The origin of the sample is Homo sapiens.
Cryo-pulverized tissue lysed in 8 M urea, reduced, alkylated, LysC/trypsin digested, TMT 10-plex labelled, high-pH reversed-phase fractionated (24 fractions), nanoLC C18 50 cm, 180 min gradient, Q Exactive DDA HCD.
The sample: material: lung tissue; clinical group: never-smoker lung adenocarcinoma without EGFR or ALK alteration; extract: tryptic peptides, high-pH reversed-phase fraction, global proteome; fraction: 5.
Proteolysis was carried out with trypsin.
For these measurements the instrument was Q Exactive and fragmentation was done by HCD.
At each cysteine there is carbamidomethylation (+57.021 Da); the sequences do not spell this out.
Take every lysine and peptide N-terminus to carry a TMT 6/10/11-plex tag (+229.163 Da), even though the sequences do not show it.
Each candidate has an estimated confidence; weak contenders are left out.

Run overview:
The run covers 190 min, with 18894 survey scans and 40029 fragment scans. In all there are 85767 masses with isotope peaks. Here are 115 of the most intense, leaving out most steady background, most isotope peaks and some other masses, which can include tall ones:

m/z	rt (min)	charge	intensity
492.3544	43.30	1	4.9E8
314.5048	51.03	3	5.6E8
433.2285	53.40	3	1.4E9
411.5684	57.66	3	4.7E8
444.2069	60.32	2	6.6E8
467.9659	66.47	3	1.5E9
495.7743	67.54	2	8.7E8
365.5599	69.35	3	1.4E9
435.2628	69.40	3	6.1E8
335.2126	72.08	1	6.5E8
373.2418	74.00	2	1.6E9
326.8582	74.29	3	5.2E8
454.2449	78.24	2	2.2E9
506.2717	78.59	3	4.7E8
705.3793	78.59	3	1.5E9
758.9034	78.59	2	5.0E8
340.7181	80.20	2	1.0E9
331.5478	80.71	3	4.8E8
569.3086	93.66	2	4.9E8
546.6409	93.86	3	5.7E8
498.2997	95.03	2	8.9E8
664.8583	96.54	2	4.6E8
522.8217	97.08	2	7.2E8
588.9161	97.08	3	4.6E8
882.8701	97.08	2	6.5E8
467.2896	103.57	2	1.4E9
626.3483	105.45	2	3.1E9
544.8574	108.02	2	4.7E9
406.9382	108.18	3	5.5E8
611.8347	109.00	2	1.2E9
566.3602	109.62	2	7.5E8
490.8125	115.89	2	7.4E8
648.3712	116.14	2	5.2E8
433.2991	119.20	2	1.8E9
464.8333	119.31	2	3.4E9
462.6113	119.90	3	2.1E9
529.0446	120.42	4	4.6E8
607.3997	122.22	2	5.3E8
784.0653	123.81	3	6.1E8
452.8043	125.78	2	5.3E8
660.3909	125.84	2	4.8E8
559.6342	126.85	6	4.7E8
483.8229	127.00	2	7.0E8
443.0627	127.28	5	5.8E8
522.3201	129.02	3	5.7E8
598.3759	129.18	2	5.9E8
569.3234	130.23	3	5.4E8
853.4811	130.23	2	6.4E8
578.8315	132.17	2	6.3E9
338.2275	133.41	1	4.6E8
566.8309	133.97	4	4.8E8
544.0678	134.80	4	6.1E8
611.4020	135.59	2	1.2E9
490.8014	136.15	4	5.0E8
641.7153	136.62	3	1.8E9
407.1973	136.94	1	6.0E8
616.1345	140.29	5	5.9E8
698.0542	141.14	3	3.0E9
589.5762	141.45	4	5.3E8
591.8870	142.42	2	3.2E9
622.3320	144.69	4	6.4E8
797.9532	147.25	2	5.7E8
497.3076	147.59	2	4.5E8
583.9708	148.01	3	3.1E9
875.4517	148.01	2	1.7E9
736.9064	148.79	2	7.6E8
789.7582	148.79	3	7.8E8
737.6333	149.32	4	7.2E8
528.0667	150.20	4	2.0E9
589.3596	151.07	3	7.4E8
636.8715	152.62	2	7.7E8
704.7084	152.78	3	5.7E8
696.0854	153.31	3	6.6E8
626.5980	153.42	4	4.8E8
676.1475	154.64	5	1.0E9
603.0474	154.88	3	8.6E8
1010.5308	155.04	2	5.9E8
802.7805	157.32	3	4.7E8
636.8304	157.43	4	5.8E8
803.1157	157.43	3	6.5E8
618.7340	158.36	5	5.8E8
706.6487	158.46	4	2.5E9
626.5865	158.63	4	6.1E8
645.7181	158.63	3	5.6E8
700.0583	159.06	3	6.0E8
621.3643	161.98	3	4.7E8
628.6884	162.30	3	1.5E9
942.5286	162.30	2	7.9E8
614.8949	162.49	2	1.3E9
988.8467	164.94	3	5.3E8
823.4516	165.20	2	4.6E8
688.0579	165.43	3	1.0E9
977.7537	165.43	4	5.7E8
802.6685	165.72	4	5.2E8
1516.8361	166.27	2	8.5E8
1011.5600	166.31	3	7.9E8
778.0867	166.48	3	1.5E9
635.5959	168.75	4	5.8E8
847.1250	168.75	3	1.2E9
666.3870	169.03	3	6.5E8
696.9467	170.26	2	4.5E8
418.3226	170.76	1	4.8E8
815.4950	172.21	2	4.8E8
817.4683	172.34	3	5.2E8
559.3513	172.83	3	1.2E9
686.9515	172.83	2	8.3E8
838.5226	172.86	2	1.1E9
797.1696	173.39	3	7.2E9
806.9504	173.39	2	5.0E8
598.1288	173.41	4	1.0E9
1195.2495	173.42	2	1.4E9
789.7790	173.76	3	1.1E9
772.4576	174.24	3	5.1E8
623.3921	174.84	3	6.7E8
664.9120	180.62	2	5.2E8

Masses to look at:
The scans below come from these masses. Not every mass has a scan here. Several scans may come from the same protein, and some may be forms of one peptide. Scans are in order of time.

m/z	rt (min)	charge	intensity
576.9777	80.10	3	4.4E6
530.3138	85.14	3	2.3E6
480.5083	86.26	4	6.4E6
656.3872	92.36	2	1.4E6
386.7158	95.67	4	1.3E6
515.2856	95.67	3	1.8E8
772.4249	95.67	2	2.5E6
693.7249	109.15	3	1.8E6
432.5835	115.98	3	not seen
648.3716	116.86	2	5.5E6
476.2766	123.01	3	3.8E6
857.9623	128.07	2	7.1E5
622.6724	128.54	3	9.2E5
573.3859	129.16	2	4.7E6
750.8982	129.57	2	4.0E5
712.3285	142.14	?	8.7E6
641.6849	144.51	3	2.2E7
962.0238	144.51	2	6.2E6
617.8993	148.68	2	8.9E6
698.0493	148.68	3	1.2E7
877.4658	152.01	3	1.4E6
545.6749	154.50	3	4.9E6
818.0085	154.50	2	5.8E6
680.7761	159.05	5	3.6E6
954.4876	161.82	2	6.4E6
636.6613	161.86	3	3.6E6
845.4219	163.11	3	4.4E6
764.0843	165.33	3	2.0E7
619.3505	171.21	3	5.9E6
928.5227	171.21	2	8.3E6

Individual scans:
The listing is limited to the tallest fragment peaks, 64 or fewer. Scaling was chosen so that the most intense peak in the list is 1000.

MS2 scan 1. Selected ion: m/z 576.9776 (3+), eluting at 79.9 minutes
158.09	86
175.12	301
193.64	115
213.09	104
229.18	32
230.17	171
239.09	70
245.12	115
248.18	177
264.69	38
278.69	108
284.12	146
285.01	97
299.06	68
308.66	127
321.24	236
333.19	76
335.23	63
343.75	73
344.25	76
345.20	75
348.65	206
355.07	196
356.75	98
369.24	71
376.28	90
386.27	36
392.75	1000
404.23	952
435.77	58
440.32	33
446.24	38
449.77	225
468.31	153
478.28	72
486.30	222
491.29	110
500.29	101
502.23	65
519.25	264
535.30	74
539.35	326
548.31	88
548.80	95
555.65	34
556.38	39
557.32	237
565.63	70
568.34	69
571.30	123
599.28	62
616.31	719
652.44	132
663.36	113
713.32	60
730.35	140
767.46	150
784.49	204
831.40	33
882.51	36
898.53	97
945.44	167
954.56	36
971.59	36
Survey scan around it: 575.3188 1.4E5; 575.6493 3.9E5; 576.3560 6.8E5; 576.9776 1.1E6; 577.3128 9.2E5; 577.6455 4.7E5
Peak labels:
- 175.12: y1 +R
- 333.19: y3 +AS
- 404.23: y4 +A
- 519.25: y5 +D
- 616.31: y6 +P
- 308.66: y6^2
- 730.35: y7 +N
- 831.40: y8 +T
- 945.44: y9 +N
- 386.27: b1 +R
- 193.64: b1^2
- 556.38: b3 +VA
- 278.69: b3^2
- 335.23: b4^2 +I
- 784.49: b5 +D
- 392.75: b5^2
- 898.53: b6 +N
- 449.77: b6^2
- 500.29: b7^2 +T
- 557.32: b8^2 +N
- 663.36: b10^2 +PD
- 158.09: y1-NH3
- 245.12: y2-NH3
- 502.23: y5-NH3
- 599.28: y6-NH3
- 713.32: y7-NH3
- 468.31: b2-NH3
- 539.35: b3-NH3
- 652.44: b4-NH3
- 767.46: b5-NH3
- 491.29: b7-H2O^2
- 548.31: b8-H2O^2
- 548.80: b8-NH3^2
- 571.30: precursor-NH3^3
- 213.09: internal PD
- 284.12: internal PDA
- 230.17: intact tag
Shortlist: {"RVAIDNTNPDAASR": 0.99}

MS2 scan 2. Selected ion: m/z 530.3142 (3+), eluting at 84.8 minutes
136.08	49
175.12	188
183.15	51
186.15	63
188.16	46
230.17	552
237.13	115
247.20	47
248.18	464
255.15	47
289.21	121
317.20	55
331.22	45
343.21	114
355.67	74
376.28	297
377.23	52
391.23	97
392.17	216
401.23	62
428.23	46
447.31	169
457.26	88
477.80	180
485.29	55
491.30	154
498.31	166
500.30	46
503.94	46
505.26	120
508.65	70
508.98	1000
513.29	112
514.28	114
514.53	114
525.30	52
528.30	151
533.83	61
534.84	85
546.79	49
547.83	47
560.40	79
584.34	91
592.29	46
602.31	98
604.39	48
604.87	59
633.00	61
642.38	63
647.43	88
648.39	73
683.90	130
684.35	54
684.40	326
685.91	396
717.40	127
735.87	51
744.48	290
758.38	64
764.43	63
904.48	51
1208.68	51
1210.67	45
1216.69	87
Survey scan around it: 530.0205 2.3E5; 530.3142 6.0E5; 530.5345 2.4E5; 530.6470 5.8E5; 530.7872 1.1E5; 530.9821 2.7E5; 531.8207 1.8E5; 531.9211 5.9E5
Peak labels:
- 376.28: y1 +K
- 447.31: y2 +A
- 560.40: y3 +L
- 647.43: y4 +S
- 744.48: y5 +P
- 534.84: y8^2 +APR
- 317.20: b1 +S
- 592.29: b4 +GM(ox)A
- 457.26: b3-CH4SO
- 528.30: b4-CH4SO
- 289.21: a1
- 508.98: precursor-CH4SO^3
- 230.17: intact tag
Shortlist: {"SGM(ox)APRPSLAK": 0.98}

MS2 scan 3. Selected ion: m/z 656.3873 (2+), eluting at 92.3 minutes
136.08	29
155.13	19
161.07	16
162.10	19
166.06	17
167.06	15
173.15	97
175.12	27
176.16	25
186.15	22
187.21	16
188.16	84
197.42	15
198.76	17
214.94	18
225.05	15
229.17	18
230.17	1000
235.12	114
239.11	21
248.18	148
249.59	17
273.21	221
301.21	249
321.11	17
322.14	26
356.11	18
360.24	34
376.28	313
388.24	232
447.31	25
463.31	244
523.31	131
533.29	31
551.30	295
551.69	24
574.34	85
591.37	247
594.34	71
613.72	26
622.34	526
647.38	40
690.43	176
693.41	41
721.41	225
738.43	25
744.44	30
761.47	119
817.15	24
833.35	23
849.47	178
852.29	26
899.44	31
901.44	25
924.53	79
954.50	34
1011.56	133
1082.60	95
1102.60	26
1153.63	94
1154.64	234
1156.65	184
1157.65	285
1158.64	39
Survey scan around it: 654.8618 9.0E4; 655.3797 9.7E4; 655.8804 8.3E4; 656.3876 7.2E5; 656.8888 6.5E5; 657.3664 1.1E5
Peak labels:
- 376.28: y1 +K
- 463.31: y2 +S
- 591.37: y3 +Q
- 690.43: y4 +V
- 761.47: y5 +A
- 924.53: y6 +Y
- 1011.56: y7 +S
- 301.21: b1 +A
- 388.24: b2 +S
- 551.30: b3 +Y
- 622.34: b4 +A
- 721.41: b5 +V
- 849.47: b6 +Q
- 574.34: y3-NH3
- 744.44: y5-NH3
- 533.29: b3-H2O
- 273.21: a1
- 360.24: a2
- 523.31: a3
- 594.34: a4
- 693.41: a5
- 647.38: precursor-H2O^2
- 322.14: internal SYA
- 136.08: imm(Y)
- 230.17: intact tag
Shortlist: {"ASYAVQSK": 0.99}

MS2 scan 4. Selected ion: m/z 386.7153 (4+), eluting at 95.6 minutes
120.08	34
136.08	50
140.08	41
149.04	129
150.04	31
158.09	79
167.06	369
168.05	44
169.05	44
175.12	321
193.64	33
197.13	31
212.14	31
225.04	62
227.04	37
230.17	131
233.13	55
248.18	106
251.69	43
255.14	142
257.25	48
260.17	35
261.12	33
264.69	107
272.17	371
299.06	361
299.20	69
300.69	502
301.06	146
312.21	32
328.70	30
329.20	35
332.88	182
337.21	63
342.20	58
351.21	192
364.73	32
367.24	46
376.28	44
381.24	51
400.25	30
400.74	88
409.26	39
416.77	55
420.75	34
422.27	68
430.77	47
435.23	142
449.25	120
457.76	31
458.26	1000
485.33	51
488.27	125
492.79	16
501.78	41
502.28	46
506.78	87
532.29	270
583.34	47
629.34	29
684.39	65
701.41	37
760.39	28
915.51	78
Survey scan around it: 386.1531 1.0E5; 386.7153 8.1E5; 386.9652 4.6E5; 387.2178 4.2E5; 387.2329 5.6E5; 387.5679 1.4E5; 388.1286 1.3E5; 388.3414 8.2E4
Peak labels:
- 175.12: y1 +R
- 272.17: y2 +P
- 435.23: y3 +Y
- 532.29: y4 +P
- 629.34: y5 +P
- 193.64: b1^2 +R
- 300.69: b3^2 +VD
- 701.41: b4 +T
- 351.21: b4^2
- 400.74: b5^2 +V
- 915.51: b6 +D
- 458.26: b6^2
- 506.78: b7^2 +P
- 158.09: y1-NH3
- 255.14: y2-NH3
- 583.34: b3-NH3
- 684.39: b4-NH3
- 342.20: b4-H2O^2
- 449.25: b6-H2O^2
- 233.13: internal PY-CO
- 261.12: internal PY
- 136.08: imm(Y)
- 230.17: intact tag
Shortlist: {"RVDTVDPPYPR": 0.99}

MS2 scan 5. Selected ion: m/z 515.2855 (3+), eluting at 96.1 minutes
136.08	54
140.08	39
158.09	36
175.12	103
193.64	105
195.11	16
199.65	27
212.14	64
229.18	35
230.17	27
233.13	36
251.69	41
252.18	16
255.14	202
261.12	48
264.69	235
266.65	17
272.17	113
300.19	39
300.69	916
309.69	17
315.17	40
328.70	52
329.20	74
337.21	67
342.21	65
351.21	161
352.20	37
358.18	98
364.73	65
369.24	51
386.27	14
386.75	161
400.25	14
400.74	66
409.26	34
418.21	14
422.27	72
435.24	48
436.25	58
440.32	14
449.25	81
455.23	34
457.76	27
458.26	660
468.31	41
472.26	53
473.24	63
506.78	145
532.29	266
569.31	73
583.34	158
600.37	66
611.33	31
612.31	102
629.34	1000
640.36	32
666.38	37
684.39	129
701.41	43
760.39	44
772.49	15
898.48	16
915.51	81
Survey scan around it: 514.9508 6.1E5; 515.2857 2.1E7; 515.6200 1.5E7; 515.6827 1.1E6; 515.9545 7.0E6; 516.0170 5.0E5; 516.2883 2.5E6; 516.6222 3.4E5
The same neutral mass as scan 4, at another charge and at about the same time. Recurring here: that scan's b6, b6^2, b7^2, y1, y2, y3, y4 and y5.
Peak labels:
- 175.12: y1 +R
- 272.17: y2 +P
- 435.24: y3 +Y
- 532.29: y4 +P
- 266.65: y4^2
- 629.34: y5 +P
- 315.17: y5^2
- 386.27: b1 +R
- 193.64: b1^2
- 600.37: b3 +VD
- 300.69: b3^2
- 701.41: b4 +T
- 351.21: b4^2
- 400.74: b5^2 +V
- 915.51: b6 +D
- 458.26: b6^2
- 506.78: b7^2 +P
- 158.09: y1-NH3
- 255.14: y2-NH3
- 418.21: y3-NH3
- 612.31: y5-NH3
- 468.31: b2-NH3
- 583.34: b3-NH3
- 684.39: b4-NH3
- 342.21: b4-H2O^2
- 898.48: b6-NH3
- 449.25: b6-H2O^2
- 195.11: internal PP
- 233.13: internal PY-CO
- 261.12: internal PY
- 358.18: internal PPY
- 455.23: internal PPYP
- 136.08: imm(Y)
- 230.17: intact tag
Shortlist: {"RVDTVDPPYPR": 0.99}

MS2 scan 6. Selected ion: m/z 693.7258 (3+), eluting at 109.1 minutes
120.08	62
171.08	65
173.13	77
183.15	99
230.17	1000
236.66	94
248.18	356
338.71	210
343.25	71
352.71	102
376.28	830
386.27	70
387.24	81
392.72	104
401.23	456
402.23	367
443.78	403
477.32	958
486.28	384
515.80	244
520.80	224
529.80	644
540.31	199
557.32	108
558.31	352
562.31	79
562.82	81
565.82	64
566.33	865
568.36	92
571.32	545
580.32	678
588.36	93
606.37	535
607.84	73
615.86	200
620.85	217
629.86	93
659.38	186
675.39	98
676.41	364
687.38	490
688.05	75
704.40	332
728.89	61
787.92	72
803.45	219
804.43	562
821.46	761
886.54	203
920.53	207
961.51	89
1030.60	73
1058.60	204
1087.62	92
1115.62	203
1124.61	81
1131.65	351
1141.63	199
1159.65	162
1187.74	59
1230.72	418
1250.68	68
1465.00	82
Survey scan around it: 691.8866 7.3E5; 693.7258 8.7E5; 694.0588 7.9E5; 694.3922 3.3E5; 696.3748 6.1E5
Peak labels:
- 376.28: y1 +K
- 477.32: y2 +T
- 606.37: y3 +E
- 821.46: y5 +QS
- 920.53: y6 +V
- 386.27: b1 +R
- 704.40: b4 +NGF
- 352.71: b4^2
- 401.23: b5^2 +P
- 486.28: b7^2 +LG
- 1058.60: b8 +S
- 529.80: b8^2
- 1159.65: b9 +T
- 580.32: b9^2
- 629.86: b10^2 +V
- 588.36: y3-H2O
- 675.39: y4-H2O
- 803.45: y5-H2O
- 804.43: y5-NH3
- 402.23: y5-H2O^2
- 540.31: b3-NH3
- 687.38: b4-NH3
- 392.72: b5-NH3^2
- 520.80: b8-H2O^2
- 1141.63: b9-H2O
- 571.32: b9-H2O^2
- 620.85: b10-H2O^2
- 728.89: b12-NH3^2
- 676.41: a4
- 1030.60: a8
- 1131.65: a9
- 688.05: precursor-NH3^3
- 120.08: imm(F)
- 230.17: intact tag
Shortlist: {"RNGFPLGSTVQSETK": 0.99}

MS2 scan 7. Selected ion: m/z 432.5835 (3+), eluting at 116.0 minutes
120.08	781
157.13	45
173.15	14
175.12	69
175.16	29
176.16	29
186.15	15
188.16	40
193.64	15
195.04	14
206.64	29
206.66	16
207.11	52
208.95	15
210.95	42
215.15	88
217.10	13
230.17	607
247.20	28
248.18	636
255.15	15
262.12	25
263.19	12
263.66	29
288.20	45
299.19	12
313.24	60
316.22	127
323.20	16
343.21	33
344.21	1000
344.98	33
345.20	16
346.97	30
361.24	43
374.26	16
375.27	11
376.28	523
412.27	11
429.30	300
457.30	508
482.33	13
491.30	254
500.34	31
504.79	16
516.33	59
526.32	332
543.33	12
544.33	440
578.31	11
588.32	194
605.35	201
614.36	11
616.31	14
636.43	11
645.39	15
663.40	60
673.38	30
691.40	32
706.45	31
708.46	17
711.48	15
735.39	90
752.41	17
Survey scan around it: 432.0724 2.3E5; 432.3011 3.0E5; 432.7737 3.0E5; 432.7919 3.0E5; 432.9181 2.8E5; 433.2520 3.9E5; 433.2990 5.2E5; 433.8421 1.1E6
Peak labels:
- 376.28: y1 +K
- 491.30: y2 +D
- 605.35: y3 +N
- 752.41: y4 +F
- 344.21: b1 +N
- 457.30: b2 +I
- 544.33: b3 +S
- 691.40: b4 +F
- 588.32: y3-NH3
- 735.39: y4-NH3
- 526.32: b3-H2O
- 673.38: b4-H2O
- 316.22: a1
- 429.30: a2
- 516.33: a3
- 663.40: a4
- 262.12: internal FN
- 120.08: imm(F)
- 230.17: intact tag
Shortlist: {"NISFNDK": 0.99}

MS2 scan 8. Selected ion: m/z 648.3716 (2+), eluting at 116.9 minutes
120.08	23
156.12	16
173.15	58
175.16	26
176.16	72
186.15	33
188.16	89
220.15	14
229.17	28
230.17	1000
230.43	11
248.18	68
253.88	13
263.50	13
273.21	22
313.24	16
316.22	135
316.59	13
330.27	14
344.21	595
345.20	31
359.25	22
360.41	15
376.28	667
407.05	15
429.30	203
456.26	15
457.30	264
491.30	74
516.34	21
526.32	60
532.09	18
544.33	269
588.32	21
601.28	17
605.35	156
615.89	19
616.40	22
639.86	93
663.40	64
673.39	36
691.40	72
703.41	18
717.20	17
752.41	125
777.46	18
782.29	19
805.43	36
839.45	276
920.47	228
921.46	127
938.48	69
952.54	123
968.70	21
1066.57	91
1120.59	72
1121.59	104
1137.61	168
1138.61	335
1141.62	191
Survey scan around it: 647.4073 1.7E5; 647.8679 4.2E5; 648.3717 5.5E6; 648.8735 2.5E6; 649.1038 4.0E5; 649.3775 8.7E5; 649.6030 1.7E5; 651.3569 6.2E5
Same neutral mass as scan 7, in a different charge state. The peaks in common include scan 7's b1, b2, b3, b4, y1, y2, y3 and y4.
Peak labels:
- 376.28: y1 +K
- 491.30: y2 +D
- 605.35: y3 +N
- 752.41: y4 +F
- 839.45: y5 +S
- 952.54: y6 +I
- 344.21: b1 +N
- 457.30: b2 +I
- 544.33: b3 +S
- 691.40: b4 +F
- 920.47: b6 +ND
- 359.25: y1-NH3
- 588.32: y3-NH3
- 526.32: b3-H2O
- 673.39: b4-H2O
- 316.22: a1
- 429.30: a2
- 516.34: a3
- 663.40: a4
- 639.86: precursor-NH3^2
- 120.08: imm(F)
- 230.17: intact tag
Shortlist: {"NISFNDK": 0.99}

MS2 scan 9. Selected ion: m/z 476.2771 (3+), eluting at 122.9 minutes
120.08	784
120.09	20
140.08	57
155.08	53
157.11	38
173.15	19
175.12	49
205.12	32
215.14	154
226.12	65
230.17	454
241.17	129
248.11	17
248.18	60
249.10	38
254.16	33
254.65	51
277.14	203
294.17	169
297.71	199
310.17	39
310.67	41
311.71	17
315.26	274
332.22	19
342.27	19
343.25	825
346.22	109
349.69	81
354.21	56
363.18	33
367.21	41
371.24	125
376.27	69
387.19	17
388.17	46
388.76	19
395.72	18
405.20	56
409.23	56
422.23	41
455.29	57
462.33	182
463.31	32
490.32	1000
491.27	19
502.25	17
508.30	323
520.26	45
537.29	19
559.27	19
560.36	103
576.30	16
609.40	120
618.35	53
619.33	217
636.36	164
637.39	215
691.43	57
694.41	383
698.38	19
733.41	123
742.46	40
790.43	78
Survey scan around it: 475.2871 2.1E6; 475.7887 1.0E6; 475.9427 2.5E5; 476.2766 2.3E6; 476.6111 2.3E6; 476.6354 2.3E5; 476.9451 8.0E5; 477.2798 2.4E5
Peak labels:
- 215.14: y2 +PV
- 371.24: y3 +R
- 508.30: y4 +H
- 254.65: y4^2
- 636.36: y5 +Q
- 733.41: y6 +P
- 367.21: y6^2
- 790.43: y7 +G
- 395.72: y7^2
- 343.25: b1 +L
- 490.32: b2 +F
- 637.39: b3 +F
- 694.41: b4 +G
- 354.21: y3-NH3
- 491.27: y4-NH3
- 619.33: y5-NH3
- 310.17: y5-NH3^2
- 315.26: a1
- 462.33: a2
- 609.40: a3
- 155.08: internal GP
- 226.12: internal PQ
- 254.16: internal RP
- 294.17: internal HR
- 363.18: internal PQH
- 422.23: internal QHR
- 120.08: imm(F)
- 230.17: intact tag
Shortlist: {"LFFGPQHRPV": 0.99}

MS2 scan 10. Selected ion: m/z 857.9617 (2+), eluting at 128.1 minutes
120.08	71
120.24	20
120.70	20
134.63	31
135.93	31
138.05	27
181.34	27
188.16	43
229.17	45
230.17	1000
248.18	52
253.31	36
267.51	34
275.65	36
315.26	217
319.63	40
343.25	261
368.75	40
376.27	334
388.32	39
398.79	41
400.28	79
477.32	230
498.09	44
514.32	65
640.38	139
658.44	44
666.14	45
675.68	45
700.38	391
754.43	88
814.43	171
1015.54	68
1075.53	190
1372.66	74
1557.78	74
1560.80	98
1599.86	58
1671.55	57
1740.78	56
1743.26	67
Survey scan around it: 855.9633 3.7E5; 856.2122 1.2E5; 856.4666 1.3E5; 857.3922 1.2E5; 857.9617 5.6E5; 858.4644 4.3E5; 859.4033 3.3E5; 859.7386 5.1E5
Peak labels:
- 376.27: y1 +K
- 477.32: y2 +T
- 640.38: y3 +Y
- 754.43: y4 +N
- 1015.54: y6 +NF
- 1372.66: y10
- 343.25: b1 +L
- 400.28: b2 +G
- 514.32: b3 +N
- 700.38: b5 +AD
- 814.43: b6 +N
- 1075.53: b8 +FN
- 315.26: a1
- 120.08: imm(F)
- 230.17: intact tag
Shortlist: {"LGNADNFNYTK": 0.99}

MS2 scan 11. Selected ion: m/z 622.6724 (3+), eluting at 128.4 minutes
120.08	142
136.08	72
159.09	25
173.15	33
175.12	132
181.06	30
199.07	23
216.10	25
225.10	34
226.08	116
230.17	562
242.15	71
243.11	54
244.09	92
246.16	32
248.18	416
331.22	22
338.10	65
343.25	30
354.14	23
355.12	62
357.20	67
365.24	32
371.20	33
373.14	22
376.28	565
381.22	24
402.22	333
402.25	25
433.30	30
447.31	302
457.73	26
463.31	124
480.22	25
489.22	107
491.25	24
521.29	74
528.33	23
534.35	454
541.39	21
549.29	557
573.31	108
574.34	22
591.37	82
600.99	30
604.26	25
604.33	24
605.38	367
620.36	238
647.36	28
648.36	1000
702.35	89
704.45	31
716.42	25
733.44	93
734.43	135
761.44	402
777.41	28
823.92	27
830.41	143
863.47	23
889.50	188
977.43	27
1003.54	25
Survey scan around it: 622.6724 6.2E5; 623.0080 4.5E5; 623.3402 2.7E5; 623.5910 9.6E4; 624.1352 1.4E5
Peak labels:
- 376.28: y1 +K
- 447.31: y2 +A
- 534.35: y3 +S
- 605.38: y4 +A
- 734.43: y5 +E
- 863.47: y6 +E
- 402.22: b2 +GD
- 549.29: b3 +F
- 648.36: b4 +V
- 761.44: b5 +L
- 889.50: b6 +Q
- 1003.54: b7 +N
- 716.42: y5-H2O
- 521.29: a3
- 620.36: a4
- 733.44: a5
- 216.10: internal NE-CO
- 226.08: internal NE-H2O
- 242.15: internal LQ
- 243.11: internal QN
- 244.09: internal NE
- 355.12: internal NEE-H2O
- 373.14: internal NEE
- 120.08: imm(F)
- 230.17: intact tag
Shortlist: {"GDFVLQNEEASAK": 0.99}

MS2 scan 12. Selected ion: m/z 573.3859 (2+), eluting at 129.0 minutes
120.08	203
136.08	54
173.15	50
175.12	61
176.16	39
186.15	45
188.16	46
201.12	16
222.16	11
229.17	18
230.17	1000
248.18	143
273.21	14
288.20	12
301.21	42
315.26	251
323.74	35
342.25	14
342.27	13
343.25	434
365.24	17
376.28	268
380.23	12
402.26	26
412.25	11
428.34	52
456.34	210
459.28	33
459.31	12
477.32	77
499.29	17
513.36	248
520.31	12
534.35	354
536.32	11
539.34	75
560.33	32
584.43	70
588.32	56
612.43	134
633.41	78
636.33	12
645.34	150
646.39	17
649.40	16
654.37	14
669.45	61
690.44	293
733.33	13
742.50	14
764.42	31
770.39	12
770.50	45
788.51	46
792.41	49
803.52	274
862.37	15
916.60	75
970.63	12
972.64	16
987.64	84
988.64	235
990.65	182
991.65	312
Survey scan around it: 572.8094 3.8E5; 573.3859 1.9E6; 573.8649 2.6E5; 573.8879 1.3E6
Peak labels:
- 376.28: y1 +K
- 477.32: y2 +T
- 534.35: y3 +G
- 633.41: y4 +V
- 690.44: y5 +G
- 803.52: y6 +L
- 343.25: b1 +L
- 456.34: b2 +L
- 513.36: b3 +G
- 612.43: b4 +V
- 669.45: b5 +G
- 770.50: b6 +T
- 459.31: y2-H2O
- 315.26: a1
- 428.34: a2
- 584.43: a4
- 742.50: a6
- 230.17: intact tag
Shortlist: {"LLGVGTK": 0.85, "LIGVGTK": 0.10}
These differ only by I and L, which have the same mass.

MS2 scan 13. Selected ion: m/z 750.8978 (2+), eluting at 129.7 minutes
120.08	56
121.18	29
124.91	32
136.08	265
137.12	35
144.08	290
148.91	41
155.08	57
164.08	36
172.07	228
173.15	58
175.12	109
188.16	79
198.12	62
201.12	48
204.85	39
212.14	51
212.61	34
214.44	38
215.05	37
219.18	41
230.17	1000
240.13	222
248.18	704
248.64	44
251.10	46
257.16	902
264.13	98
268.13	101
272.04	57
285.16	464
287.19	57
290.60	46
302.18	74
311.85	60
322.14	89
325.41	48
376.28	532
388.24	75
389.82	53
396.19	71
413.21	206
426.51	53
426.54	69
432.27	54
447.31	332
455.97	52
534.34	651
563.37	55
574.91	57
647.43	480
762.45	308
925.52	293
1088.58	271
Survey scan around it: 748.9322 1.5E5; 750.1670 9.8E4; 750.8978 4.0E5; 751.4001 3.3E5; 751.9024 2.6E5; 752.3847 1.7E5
Peak labels: -
Shortlist: no reliable match

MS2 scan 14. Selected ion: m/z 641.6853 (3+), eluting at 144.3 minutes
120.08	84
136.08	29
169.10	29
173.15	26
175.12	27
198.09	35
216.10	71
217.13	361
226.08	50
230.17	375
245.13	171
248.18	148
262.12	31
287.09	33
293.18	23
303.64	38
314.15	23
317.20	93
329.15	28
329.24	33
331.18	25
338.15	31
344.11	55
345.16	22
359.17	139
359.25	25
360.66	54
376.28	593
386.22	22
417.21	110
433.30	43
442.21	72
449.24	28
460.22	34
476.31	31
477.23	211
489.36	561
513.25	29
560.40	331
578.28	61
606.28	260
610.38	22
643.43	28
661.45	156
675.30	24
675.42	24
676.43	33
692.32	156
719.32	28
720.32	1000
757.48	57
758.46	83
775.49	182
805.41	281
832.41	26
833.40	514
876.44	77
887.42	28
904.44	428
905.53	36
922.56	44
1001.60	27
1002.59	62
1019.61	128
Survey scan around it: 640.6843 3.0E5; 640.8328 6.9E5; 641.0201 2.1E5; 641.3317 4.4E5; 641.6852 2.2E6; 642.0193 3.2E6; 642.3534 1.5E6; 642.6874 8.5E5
Peak labels:
- 376.28: y1 +K
- 489.36: y2 +L
- 560.40: y3 +A
- 661.45: y4 +T
- 775.49: y5 +N
- 922.56: y6 +F
- 1019.61: y7 +P
- 317.20: b1 +S
- 477.23: b2 +C
- 606.28: b3 +E
- 720.32: b4 +N
- 833.40: b5 +L
- 904.44: b6 +A
- 359.25: y1-NH3
- 643.43: y4-H2O
- 757.48: y5-H2O
- 758.46: y5-NH3
- 905.53: y6-NH3
- 1001.60: y7-H2O
- 1002.59: y7-NH3
- 887.42: b6-NH3
- 449.24: a2
- 578.28: a3
- 692.32: a4
- 805.41: a5
- 876.44: a6
- 169.10: internal AP
- 198.09: internal NT-H2O
- 216.10: internal NT
- 217.13: internal PF-CO
- 245.13: internal PF
- 262.12: internal FN
- 359.17: internal PFN
- 460.22: internal PFNT
- 120.08: imm(F)
- 230.17: intact tag
Shortlist: {"SCENLAPFNTALK": 0.99}

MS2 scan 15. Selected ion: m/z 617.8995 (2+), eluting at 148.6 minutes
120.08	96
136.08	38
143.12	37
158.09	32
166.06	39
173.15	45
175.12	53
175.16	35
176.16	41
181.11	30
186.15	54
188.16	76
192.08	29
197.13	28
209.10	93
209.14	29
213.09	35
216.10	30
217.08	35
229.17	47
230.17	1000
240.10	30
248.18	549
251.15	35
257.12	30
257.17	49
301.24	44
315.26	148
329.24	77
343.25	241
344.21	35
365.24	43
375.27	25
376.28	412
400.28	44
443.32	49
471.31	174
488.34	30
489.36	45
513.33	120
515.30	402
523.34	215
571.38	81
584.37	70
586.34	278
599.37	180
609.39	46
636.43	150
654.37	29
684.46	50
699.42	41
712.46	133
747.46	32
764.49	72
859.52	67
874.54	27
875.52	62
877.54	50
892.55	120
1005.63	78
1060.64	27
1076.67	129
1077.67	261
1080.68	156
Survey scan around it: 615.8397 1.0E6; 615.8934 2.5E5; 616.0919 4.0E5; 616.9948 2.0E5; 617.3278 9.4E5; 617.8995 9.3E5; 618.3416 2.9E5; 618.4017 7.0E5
Peak labels:
- 376.28: y1 +K
- 489.36: y2 +L
- 636.43: y3 +F
- 764.49: y4 +Q
- 892.55: y6 +GA
- 343.25: b1 +L
- 400.28: b2 +G
- 471.31: b3 +A
- 599.37: b4 +Q
- 859.52: b6 +FL
- 747.46: y4-NH3
- 875.52: y6-NH3
- 315.26: a1
- 443.32: a3
- 571.38: a4
- 609.39: precursor-NH3^2
- 257.12: internal GAQ
- 120.08: imm(F)
- 230.17: intact tag
Shortlist: {"LGAQFLK": 0.98}

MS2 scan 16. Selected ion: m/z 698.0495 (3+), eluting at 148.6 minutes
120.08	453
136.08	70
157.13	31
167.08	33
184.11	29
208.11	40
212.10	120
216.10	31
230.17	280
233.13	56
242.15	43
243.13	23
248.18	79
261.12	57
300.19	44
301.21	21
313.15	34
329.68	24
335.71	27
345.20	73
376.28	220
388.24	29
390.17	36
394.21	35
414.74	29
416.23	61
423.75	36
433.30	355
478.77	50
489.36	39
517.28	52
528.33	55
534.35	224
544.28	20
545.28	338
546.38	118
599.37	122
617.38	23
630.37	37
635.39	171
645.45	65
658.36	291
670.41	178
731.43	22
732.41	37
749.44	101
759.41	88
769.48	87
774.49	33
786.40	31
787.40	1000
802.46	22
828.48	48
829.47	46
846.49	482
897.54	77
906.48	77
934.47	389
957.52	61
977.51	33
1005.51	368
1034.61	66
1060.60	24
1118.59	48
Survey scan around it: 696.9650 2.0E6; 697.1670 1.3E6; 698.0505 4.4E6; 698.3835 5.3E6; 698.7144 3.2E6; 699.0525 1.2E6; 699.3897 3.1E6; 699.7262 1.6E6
Peak labels:
- 376.28: y1 +K
- 433.30: y2 +G
- 534.35: y3 +T
- 635.39: y4 +T
- 749.44: y5 +N
- 846.49: y6 +P
- 423.75: y6^2
- 345.20: b1 +D
- 416.23: b2 +A
- 545.28: b3 +E
- 658.36: b4 +L
- 787.40: b5 +E
- 934.47: b6 +F
- 1005.51: b7 +A
- 1118.59: b8 +I
- 617.38: y4-H2O
- 731.43: y5-H2O
- 732.41: y5-NH3
- 828.48: y6-H2O
- 829.47: y6-NH3
- 414.74: y6-H2O^2
- 957.52: y7-NH3
- 478.77: y7-H2O^2
- 388.24: a2
- 517.28: a3
- 630.37: a4
- 759.41: a5
- 906.48: a6
- 977.51: a7
- 184.11: internal PN-CO
- 212.10: internal PN
- 216.10: internal NT
- 242.15: internal IQ
- 243.13: internal EL
- 313.15: internal PNT
- 120.08: imm(F)
- 230.17: intact tag
Shortlist: {"DAELEFAIQPNTTGK": 0.99}

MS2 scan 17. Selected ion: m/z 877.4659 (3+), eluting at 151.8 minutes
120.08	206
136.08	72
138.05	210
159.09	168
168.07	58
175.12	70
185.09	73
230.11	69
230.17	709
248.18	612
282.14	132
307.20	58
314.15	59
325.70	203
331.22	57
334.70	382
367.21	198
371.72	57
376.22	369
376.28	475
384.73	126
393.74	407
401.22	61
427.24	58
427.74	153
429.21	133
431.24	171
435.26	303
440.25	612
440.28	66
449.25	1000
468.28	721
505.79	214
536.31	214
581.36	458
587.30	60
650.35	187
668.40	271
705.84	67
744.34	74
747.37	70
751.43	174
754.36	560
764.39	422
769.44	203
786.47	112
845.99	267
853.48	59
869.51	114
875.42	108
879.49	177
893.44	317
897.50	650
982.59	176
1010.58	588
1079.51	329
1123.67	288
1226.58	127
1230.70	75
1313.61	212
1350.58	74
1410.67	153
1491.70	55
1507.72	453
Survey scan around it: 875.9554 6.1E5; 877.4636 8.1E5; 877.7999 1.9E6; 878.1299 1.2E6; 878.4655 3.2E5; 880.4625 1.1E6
Peak labels:
- 376.28: y1 +K
- 536.31: y2 +C
- 650.35: y3 +N
- 764.39: y4 +N
- 893.44: y5 +E
- 1079.51: y6 +W
- 1226.58: y7 +F
- 1313.61: y8 +S
- 1410.67: y9 +P
- 705.84: y9^2
- 1507.72: y10 +P
- 754.36: y10^2
- 331.22: b1 +T
- 468.28: b2 +H
- 581.36: b3 +L
- 668.40: b4 +S
- 334.70: b4^2
- 769.44: b5 +T
- 897.50: b6 +Q
- 449.25: b6^2
- 1010.58: b7 +L
- 505.79: b7^2
- 1123.67: b8 +L
- 747.37: y4-NH3
- 875.42: y5-H2O
- 325.70: b4-H2O^2
- 751.43: b5-H2O
- 376.22: b5-H2O^2
- 879.49: b6-H2O
- 440.25: b6-H2O^2
- 440.28: a2
- 869.51: a6
- 982.59: a7
- 185.09: internal PS
- 230.11: internal TQ
- 282.14: internal PPS
- 429.21: internal PPSF
- 744.34: internal PPSFWE
- 120.08: imm(F)
- 159.09: imm(W)
- 230.17: intact tag
Shortlist: {"THLSTQLLPPSFWENNCK": 0.99}

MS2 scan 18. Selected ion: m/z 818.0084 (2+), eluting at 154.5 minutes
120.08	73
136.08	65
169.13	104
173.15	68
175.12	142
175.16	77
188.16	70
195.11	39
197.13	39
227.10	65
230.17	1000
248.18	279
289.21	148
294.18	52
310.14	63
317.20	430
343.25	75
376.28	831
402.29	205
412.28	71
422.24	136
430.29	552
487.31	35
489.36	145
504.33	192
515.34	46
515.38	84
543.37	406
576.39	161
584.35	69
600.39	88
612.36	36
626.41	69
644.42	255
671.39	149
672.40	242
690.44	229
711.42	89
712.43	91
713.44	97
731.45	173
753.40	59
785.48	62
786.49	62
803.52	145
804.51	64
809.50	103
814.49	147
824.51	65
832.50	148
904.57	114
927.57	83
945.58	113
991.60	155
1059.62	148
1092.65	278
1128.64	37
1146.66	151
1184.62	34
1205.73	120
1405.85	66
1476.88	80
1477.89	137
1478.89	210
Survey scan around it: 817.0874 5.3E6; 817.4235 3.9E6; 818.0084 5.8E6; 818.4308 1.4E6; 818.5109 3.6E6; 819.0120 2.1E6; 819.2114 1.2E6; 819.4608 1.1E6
Peak labels:
- 376.28: y1 +K
- 489.36: y2 +I
- 576.39: y3 +S
- 690.44: y4 +N
- 803.52: y5 +I
- 904.57: y6 +T
- 991.60: y7 +S
- 1092.65: y8 +T
- 1205.73: y9 +L
- 317.20: b1 +S
- 430.29: b2 +L
- 543.37: b3 +L
- 644.42: b4 +T
- 731.45: b5 +S
- 832.50: b6 +T
- 945.58: b7 +I
- 1059.62: b8 +N
- 1146.66: b9 +S
- 786.49: y5-NH3
- 412.28: b2-H2O
- 626.41: b4-H2O
- 713.44: b5-H2O
- 814.49: b6-H2O
- 927.57: b7-H2O
- 1128.64: b9-H2O
- 289.21: a1
- 402.29: a2
- 515.38: a3
- 809.50: precursor-NH3^2
- 230.17: intact tag
Shortlist: {"SLLTSTINSIK": 0.99}

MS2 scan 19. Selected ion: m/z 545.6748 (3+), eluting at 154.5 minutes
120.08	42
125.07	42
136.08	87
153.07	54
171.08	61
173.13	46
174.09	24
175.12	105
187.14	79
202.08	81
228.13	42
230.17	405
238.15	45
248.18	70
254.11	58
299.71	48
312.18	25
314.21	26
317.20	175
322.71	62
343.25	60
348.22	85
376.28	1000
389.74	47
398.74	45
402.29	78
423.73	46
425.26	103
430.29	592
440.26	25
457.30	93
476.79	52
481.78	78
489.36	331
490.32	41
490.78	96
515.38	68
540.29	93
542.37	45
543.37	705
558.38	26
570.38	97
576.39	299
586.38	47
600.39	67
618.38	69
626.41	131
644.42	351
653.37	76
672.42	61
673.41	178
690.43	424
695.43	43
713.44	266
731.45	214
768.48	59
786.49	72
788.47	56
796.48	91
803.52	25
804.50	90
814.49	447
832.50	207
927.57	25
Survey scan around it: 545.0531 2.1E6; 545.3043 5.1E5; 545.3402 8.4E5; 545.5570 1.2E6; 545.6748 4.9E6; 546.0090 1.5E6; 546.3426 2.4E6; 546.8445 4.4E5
The same neutral mass as scan 18, at another charge and at about the same time. Shared peaks include that scan's b4, b5, b6, y1, y2, y3, y4 and y5.
Peak labels:
- 376.28: y1 +K
- 489.36: y2 +I
- 576.39: y3 +S
- 690.43: y4 +N
- 803.52: y5 +I
- 317.20: b1 +S
- 430.29: b2 +L
- 543.37: b3 +L
- 644.42: b4 +T
- 731.45: b5 +S
- 832.50: b6 +T
- 558.38: y3-H2O
- 672.42: y4-H2O
- 673.41: y4-NH3
- 786.49: y5-NH3
- 626.41: b4-H2O
- 713.44: b5-H2O
- 814.49: b6-H2O
- 927.57: b7-H2O
- 402.29: a2
- 515.38: a3
- 804.50: a6
- 174.09: internal NS-CO
- 202.08: internal NS
- 228.13: internal IN
- 230.17: intact tag
Shortlist: {"SLLTSTINSIK": 0.99}

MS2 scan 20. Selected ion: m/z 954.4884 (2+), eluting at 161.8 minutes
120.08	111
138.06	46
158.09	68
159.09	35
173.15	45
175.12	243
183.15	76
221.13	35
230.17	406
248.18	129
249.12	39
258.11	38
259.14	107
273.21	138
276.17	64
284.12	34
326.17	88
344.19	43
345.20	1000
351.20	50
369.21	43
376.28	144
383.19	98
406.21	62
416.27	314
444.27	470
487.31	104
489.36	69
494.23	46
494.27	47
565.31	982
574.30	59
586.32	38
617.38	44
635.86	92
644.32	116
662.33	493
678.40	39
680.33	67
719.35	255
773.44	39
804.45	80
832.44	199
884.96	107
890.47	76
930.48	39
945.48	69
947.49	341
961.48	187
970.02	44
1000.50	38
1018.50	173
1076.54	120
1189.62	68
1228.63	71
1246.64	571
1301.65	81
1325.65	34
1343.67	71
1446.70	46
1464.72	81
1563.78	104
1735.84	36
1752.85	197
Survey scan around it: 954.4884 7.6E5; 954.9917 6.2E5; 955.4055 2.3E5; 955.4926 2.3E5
Peak labels:
- 175.12: y1 +R
- 276.17: y2 +T
- 494.27: y4 +AF
- 565.31: y5 +A
- 680.33: y6 +D
- 890.47: y8 +PI
- 947.49: y9 +G
- 1076.54: y10 +E
- 1189.62: y11 +I
- 1246.64: y12 +G
- 1464.72: y13 +W(diox)
- 1563.78: y14 +V
- 345.20: b1 +D
- 444.27: b2 +V
- 662.33: b3 +W(diox)
- 719.35: b4 +G
- 832.44: b5 +I
- 961.48: b6 +E
- 1018.50: b7 +G
- 1228.63: b9 +PI
- 1343.67: b10 +D
- 158.09: y1-NH3
- 259.14: y2-NH3
- 406.21: y3-NH3
- 930.48: y9-NH3
- 1446.70: y13-H2O
- 644.32: b3-H2O
- 1000.50: b7-H2O
- 1325.65: b10-H2O
- 416.27: a2
- 804.45: a5
- 945.48: precursor-H2O^2
- 221.13: internal FT-CO
- 249.12: internal FT
- 258.11: internal DAA
- 284.12: internal EGP
- 326.17: internal PID
- 383.19: internal GPID
- 120.08: imm(F)
- 159.09: imm(W)
- 230.17: intact tag
Shortlist: {"DVW(diox)GIEGPIDAAFTR": 0.90}

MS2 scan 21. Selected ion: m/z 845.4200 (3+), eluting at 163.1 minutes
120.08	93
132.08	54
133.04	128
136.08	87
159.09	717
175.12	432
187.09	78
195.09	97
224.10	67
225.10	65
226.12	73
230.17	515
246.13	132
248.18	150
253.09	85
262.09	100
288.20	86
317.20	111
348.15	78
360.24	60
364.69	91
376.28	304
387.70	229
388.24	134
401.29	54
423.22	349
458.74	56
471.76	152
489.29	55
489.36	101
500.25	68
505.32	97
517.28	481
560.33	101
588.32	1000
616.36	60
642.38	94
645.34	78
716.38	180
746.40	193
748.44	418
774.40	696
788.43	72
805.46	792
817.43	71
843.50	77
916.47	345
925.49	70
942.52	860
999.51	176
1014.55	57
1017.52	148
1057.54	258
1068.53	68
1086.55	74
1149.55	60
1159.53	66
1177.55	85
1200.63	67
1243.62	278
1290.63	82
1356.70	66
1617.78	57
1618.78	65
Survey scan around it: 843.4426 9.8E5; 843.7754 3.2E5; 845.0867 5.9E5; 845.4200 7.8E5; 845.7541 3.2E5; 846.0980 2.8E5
Peak labels:
- 175.12: y1 +R
- 288.20: y2 +L
- 401.29: y3 +L
- 748.44: y6 +PSY
- 805.46: y7 +G
- 942.52: y8 +H
- 471.76: y8^2
- 1057.54: y9 +D
- 1243.62: y10 +W
- 1356.70: y11 +I
- 1617.78: y13 +TC
- 317.20: b1 +S
- 388.24: b2 +A
- 517.28: b3 +E
- 588.32: b4 +A
- 774.40: b5 +W
- 916.47: b7 +AA
- 1017.52: b8 +T
- 1177.55: b9 +C
- 1290.63: b10 +I
- 788.43: y7-NH3
- 925.49: y8-NH3
- 999.51: b8-H2O
- 1159.53: b9-H2O
- 360.24: a2
- 489.29: a3
- 560.33: a4
- 746.40: a5
- 1149.55: a9
- 195.09: internal HG
- 225.10: internal DH-CO
- 253.09: internal DH
- 262.09: internal TC
- 348.15: internal PSY
- 133.04: imm(C(cam))
- 136.08: imm(Y)
- 159.09: imm(W)
- 230.17: intact tag
- 1618.78: y13 iso1
Shortlist: {"SAEAWAATCIWDHGPSYLLR via the M+1 peak": 0.99}

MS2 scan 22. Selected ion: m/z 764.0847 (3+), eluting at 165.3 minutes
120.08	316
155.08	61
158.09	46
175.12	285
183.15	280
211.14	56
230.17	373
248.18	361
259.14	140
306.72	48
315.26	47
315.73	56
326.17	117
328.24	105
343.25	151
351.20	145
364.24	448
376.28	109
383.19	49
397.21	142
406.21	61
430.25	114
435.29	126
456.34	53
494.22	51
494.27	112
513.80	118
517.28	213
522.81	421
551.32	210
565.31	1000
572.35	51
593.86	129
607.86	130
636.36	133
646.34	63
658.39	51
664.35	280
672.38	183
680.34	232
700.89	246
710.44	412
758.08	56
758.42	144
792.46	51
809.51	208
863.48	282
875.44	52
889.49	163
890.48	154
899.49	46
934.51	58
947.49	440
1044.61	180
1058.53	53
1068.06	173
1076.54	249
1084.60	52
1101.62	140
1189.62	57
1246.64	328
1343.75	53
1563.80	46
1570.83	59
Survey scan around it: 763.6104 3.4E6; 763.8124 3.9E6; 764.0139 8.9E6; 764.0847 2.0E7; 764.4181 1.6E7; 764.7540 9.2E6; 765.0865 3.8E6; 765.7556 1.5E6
Against scan 20, this peptide measures about 382.27 Da heavier. The peaks in common include that scan's y5, y6, y8, y9, y10, y11, y12 and y14. Shifted by that mass: that scan's b3 to 1044.61 (b6 here), b4 to 1101.62 (b7 here), b6 to 1343.75 (b9 here).
Peak labels:
- 175.12: y1 +R
- 494.27: y4 +AFT
- 565.31: y5 +A
- 680.34: y6 +D
- 397.21: y7^2 +I
- 890.48: y8 +P
- 947.49: y9 +G
- 1076.54: y10 +E
- 1189.62: y11 +I
- 1246.64: y12 +G
- 1563.80: y14 +VW(diox)
- 343.25: b1 +L
- 456.34: b2 +I
- 306.72: b3^2 +R
- 364.24: b4^2 +D
- 1044.61: b6 +VW(diox)
- 522.81: b6^2
- 1101.62: b7 +G
- 551.32: b7^2
- 607.86: b8^2 +I
- 1343.75: b9 +E
- 672.38: b9^2
- 700.89: b10^2 +G
- 863.48: b13^2 +PID
- 934.51: b15^2 +AA
- 158.09: y1-NH3
- 259.14: y2-NH3
- 406.21: y3-NH3
- 1058.53: y10-H2O
- 710.44: b4-NH3
- 809.51: b5-NH3
- 513.80: b6-H2O^2
- 1084.60: b7-NH3
- 315.26: a1
- 758.08: precursor-H2O^3
- 758.42: precursor-NH3^3
- 155.08: internal GP
- 183.15: internal PI-CO
- 211.14: internal PI
- 326.17: internal PID
- 383.19: internal GPID
- 120.08: imm(F)
- 230.17: intact tag
Shortlist: {"LIRDVW(diox)GIEGPIDAAFTR": 0.90}

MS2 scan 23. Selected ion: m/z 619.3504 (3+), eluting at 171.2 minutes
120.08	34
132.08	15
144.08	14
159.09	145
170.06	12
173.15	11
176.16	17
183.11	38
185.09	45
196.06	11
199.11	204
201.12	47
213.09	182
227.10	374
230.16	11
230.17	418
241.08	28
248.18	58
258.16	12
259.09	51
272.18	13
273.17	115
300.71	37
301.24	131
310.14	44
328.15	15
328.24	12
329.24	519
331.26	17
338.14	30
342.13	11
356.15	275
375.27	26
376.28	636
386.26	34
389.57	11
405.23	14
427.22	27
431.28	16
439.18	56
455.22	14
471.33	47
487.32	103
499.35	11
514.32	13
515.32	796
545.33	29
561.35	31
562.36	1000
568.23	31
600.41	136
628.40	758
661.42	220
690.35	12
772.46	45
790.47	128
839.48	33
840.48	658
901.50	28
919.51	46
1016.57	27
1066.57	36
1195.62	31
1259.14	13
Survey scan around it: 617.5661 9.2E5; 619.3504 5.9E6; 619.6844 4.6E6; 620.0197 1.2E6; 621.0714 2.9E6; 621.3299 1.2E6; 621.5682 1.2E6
Peak labels:
- 376.28: y1 +K
- 562.36: y2 +W
- 661.42: y3 +V
- 790.47: y4 +E
- 919.51: y5 +E
- 1016.57: y6 +P
- 329.24: b1 +V
- 515.32: b2 +W
- 628.40: b3 +I
- 840.48: b5 +PD
- 1066.57: b7 +PE
- 1195.62: b8 +E
- 545.33: y2-NH3
- 273.17: y2-NH3^2
- 772.46: y4-H2O
- 901.50: y5-H2O
- 301.24: a1
- 487.32: a2
- 600.41: a3
- 185.09: internal PD-CO
- 199.11: internal PE-CO
- 213.09: internal PD
- 227.10: internal PE
- 241.08: internal EE-H2O
- 259.09: internal EE
- 310.14: internal PDP
- 338.14: internal PEE-H2O
- 342.13: internal DPE
- 356.15: internal PEE
- 439.18: internal PDPE
- 455.22: internal PEEV
- 568.23: internal PDPEE
- 159.09: imm(W)
- 230.17: intact tag
Shortlist: {"VWIPDPEEVWK": 0.99}

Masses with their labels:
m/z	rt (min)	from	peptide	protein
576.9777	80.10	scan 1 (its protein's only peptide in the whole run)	RVAIDNTNPDAASR	PNKP (rests on one peptide)
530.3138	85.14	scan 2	SGM(ox)APRPSLAK	VTN
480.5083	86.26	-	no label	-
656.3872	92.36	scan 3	ASYAVQSK	MSN
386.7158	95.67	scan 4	RVDTVDPPYPR	VTN
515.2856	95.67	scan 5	RVDTVDPPYPR	VTN
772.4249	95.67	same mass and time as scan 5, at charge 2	RVDTVDPPYPR	VTN
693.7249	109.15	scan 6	RNGFPLGSTVQSETK	GBP4
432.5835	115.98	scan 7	NISFNDK	MSN (or a close relative)
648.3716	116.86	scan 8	NISFNDK	MSN (or a close relative)
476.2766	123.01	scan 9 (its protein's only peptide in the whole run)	LFFGPQHRPV	FERMT3 (rests on one peptide)
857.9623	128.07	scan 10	LGNADNFNYTK	MYO5A
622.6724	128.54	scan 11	GDFVLQNEEASAK	GBP4
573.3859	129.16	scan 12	LLGVGTK	GBP4 (or a close relative)
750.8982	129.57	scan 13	no label	-
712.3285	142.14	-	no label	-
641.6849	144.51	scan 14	SCENLAPFNTALK	AIMP2
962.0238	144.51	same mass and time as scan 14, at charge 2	SCENLAPFNTALK	AIMP2
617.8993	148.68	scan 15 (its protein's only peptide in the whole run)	LGAQFLK	MANSC4 (rests on one peptide)
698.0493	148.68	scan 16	DAELEFAIQPNTTGK	MSN (or a close relative)
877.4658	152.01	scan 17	THLSTQLLPPSFWENNCK	SULT1C2
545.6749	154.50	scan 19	SLLTSTINSIK	MYO5A
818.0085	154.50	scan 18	SLLTSTINSIK	MYO5A
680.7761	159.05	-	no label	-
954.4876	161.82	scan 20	DVW(diox)GIEGPIDAAFTR	VTN
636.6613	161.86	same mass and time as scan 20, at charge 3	DVW(diox)GIEGPIDAAFTR	VTN
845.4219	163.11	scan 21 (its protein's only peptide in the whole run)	SAEAWAATCIWDHGPSYLLR via the M+1 peak	PI15 (rests on one peptide)
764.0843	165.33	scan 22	LIRDVW(diox)GIEGPIDAAFTR	VTN
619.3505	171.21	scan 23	VWIPDPEEVWK	MYO5A (or a close relative)
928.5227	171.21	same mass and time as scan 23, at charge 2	VWIPDPEEVWK	MYO5A (or a close relative)

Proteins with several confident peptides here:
- Scans 2, 4, 5, 20 and 22: 4 peptides of Vitronectin (VTN, P04004). These scans cover residues 195-212, 357-367 and 453-463 of its 478 residues.
- Scans 3, 7, 8 and 16: 3 peptides of Moesin (MSN, P26038). These scans cover residues 13-27, 126-133 and 247-253 of its 577 residues. 2 of the peptides could also come from a close relative.
- Scans 6, 11 and 12: 3 peptides of Guanylate-binding protein 4 (GBP4, Q96PP9). These scans cover residues 77-91, 407-419 and 628-634 of its 640 residues. 1 of the peptides could also come from a close relative.
- Scans 10, 18, 19 and 23: 3 peptides of Unconventional myosin-Va (MYO5A, Q9Y4I1). These scans cover residues 13-23, 279-289 and 1531-1541 of its 1855 residues. 1 of the peptides could also come from a close relative.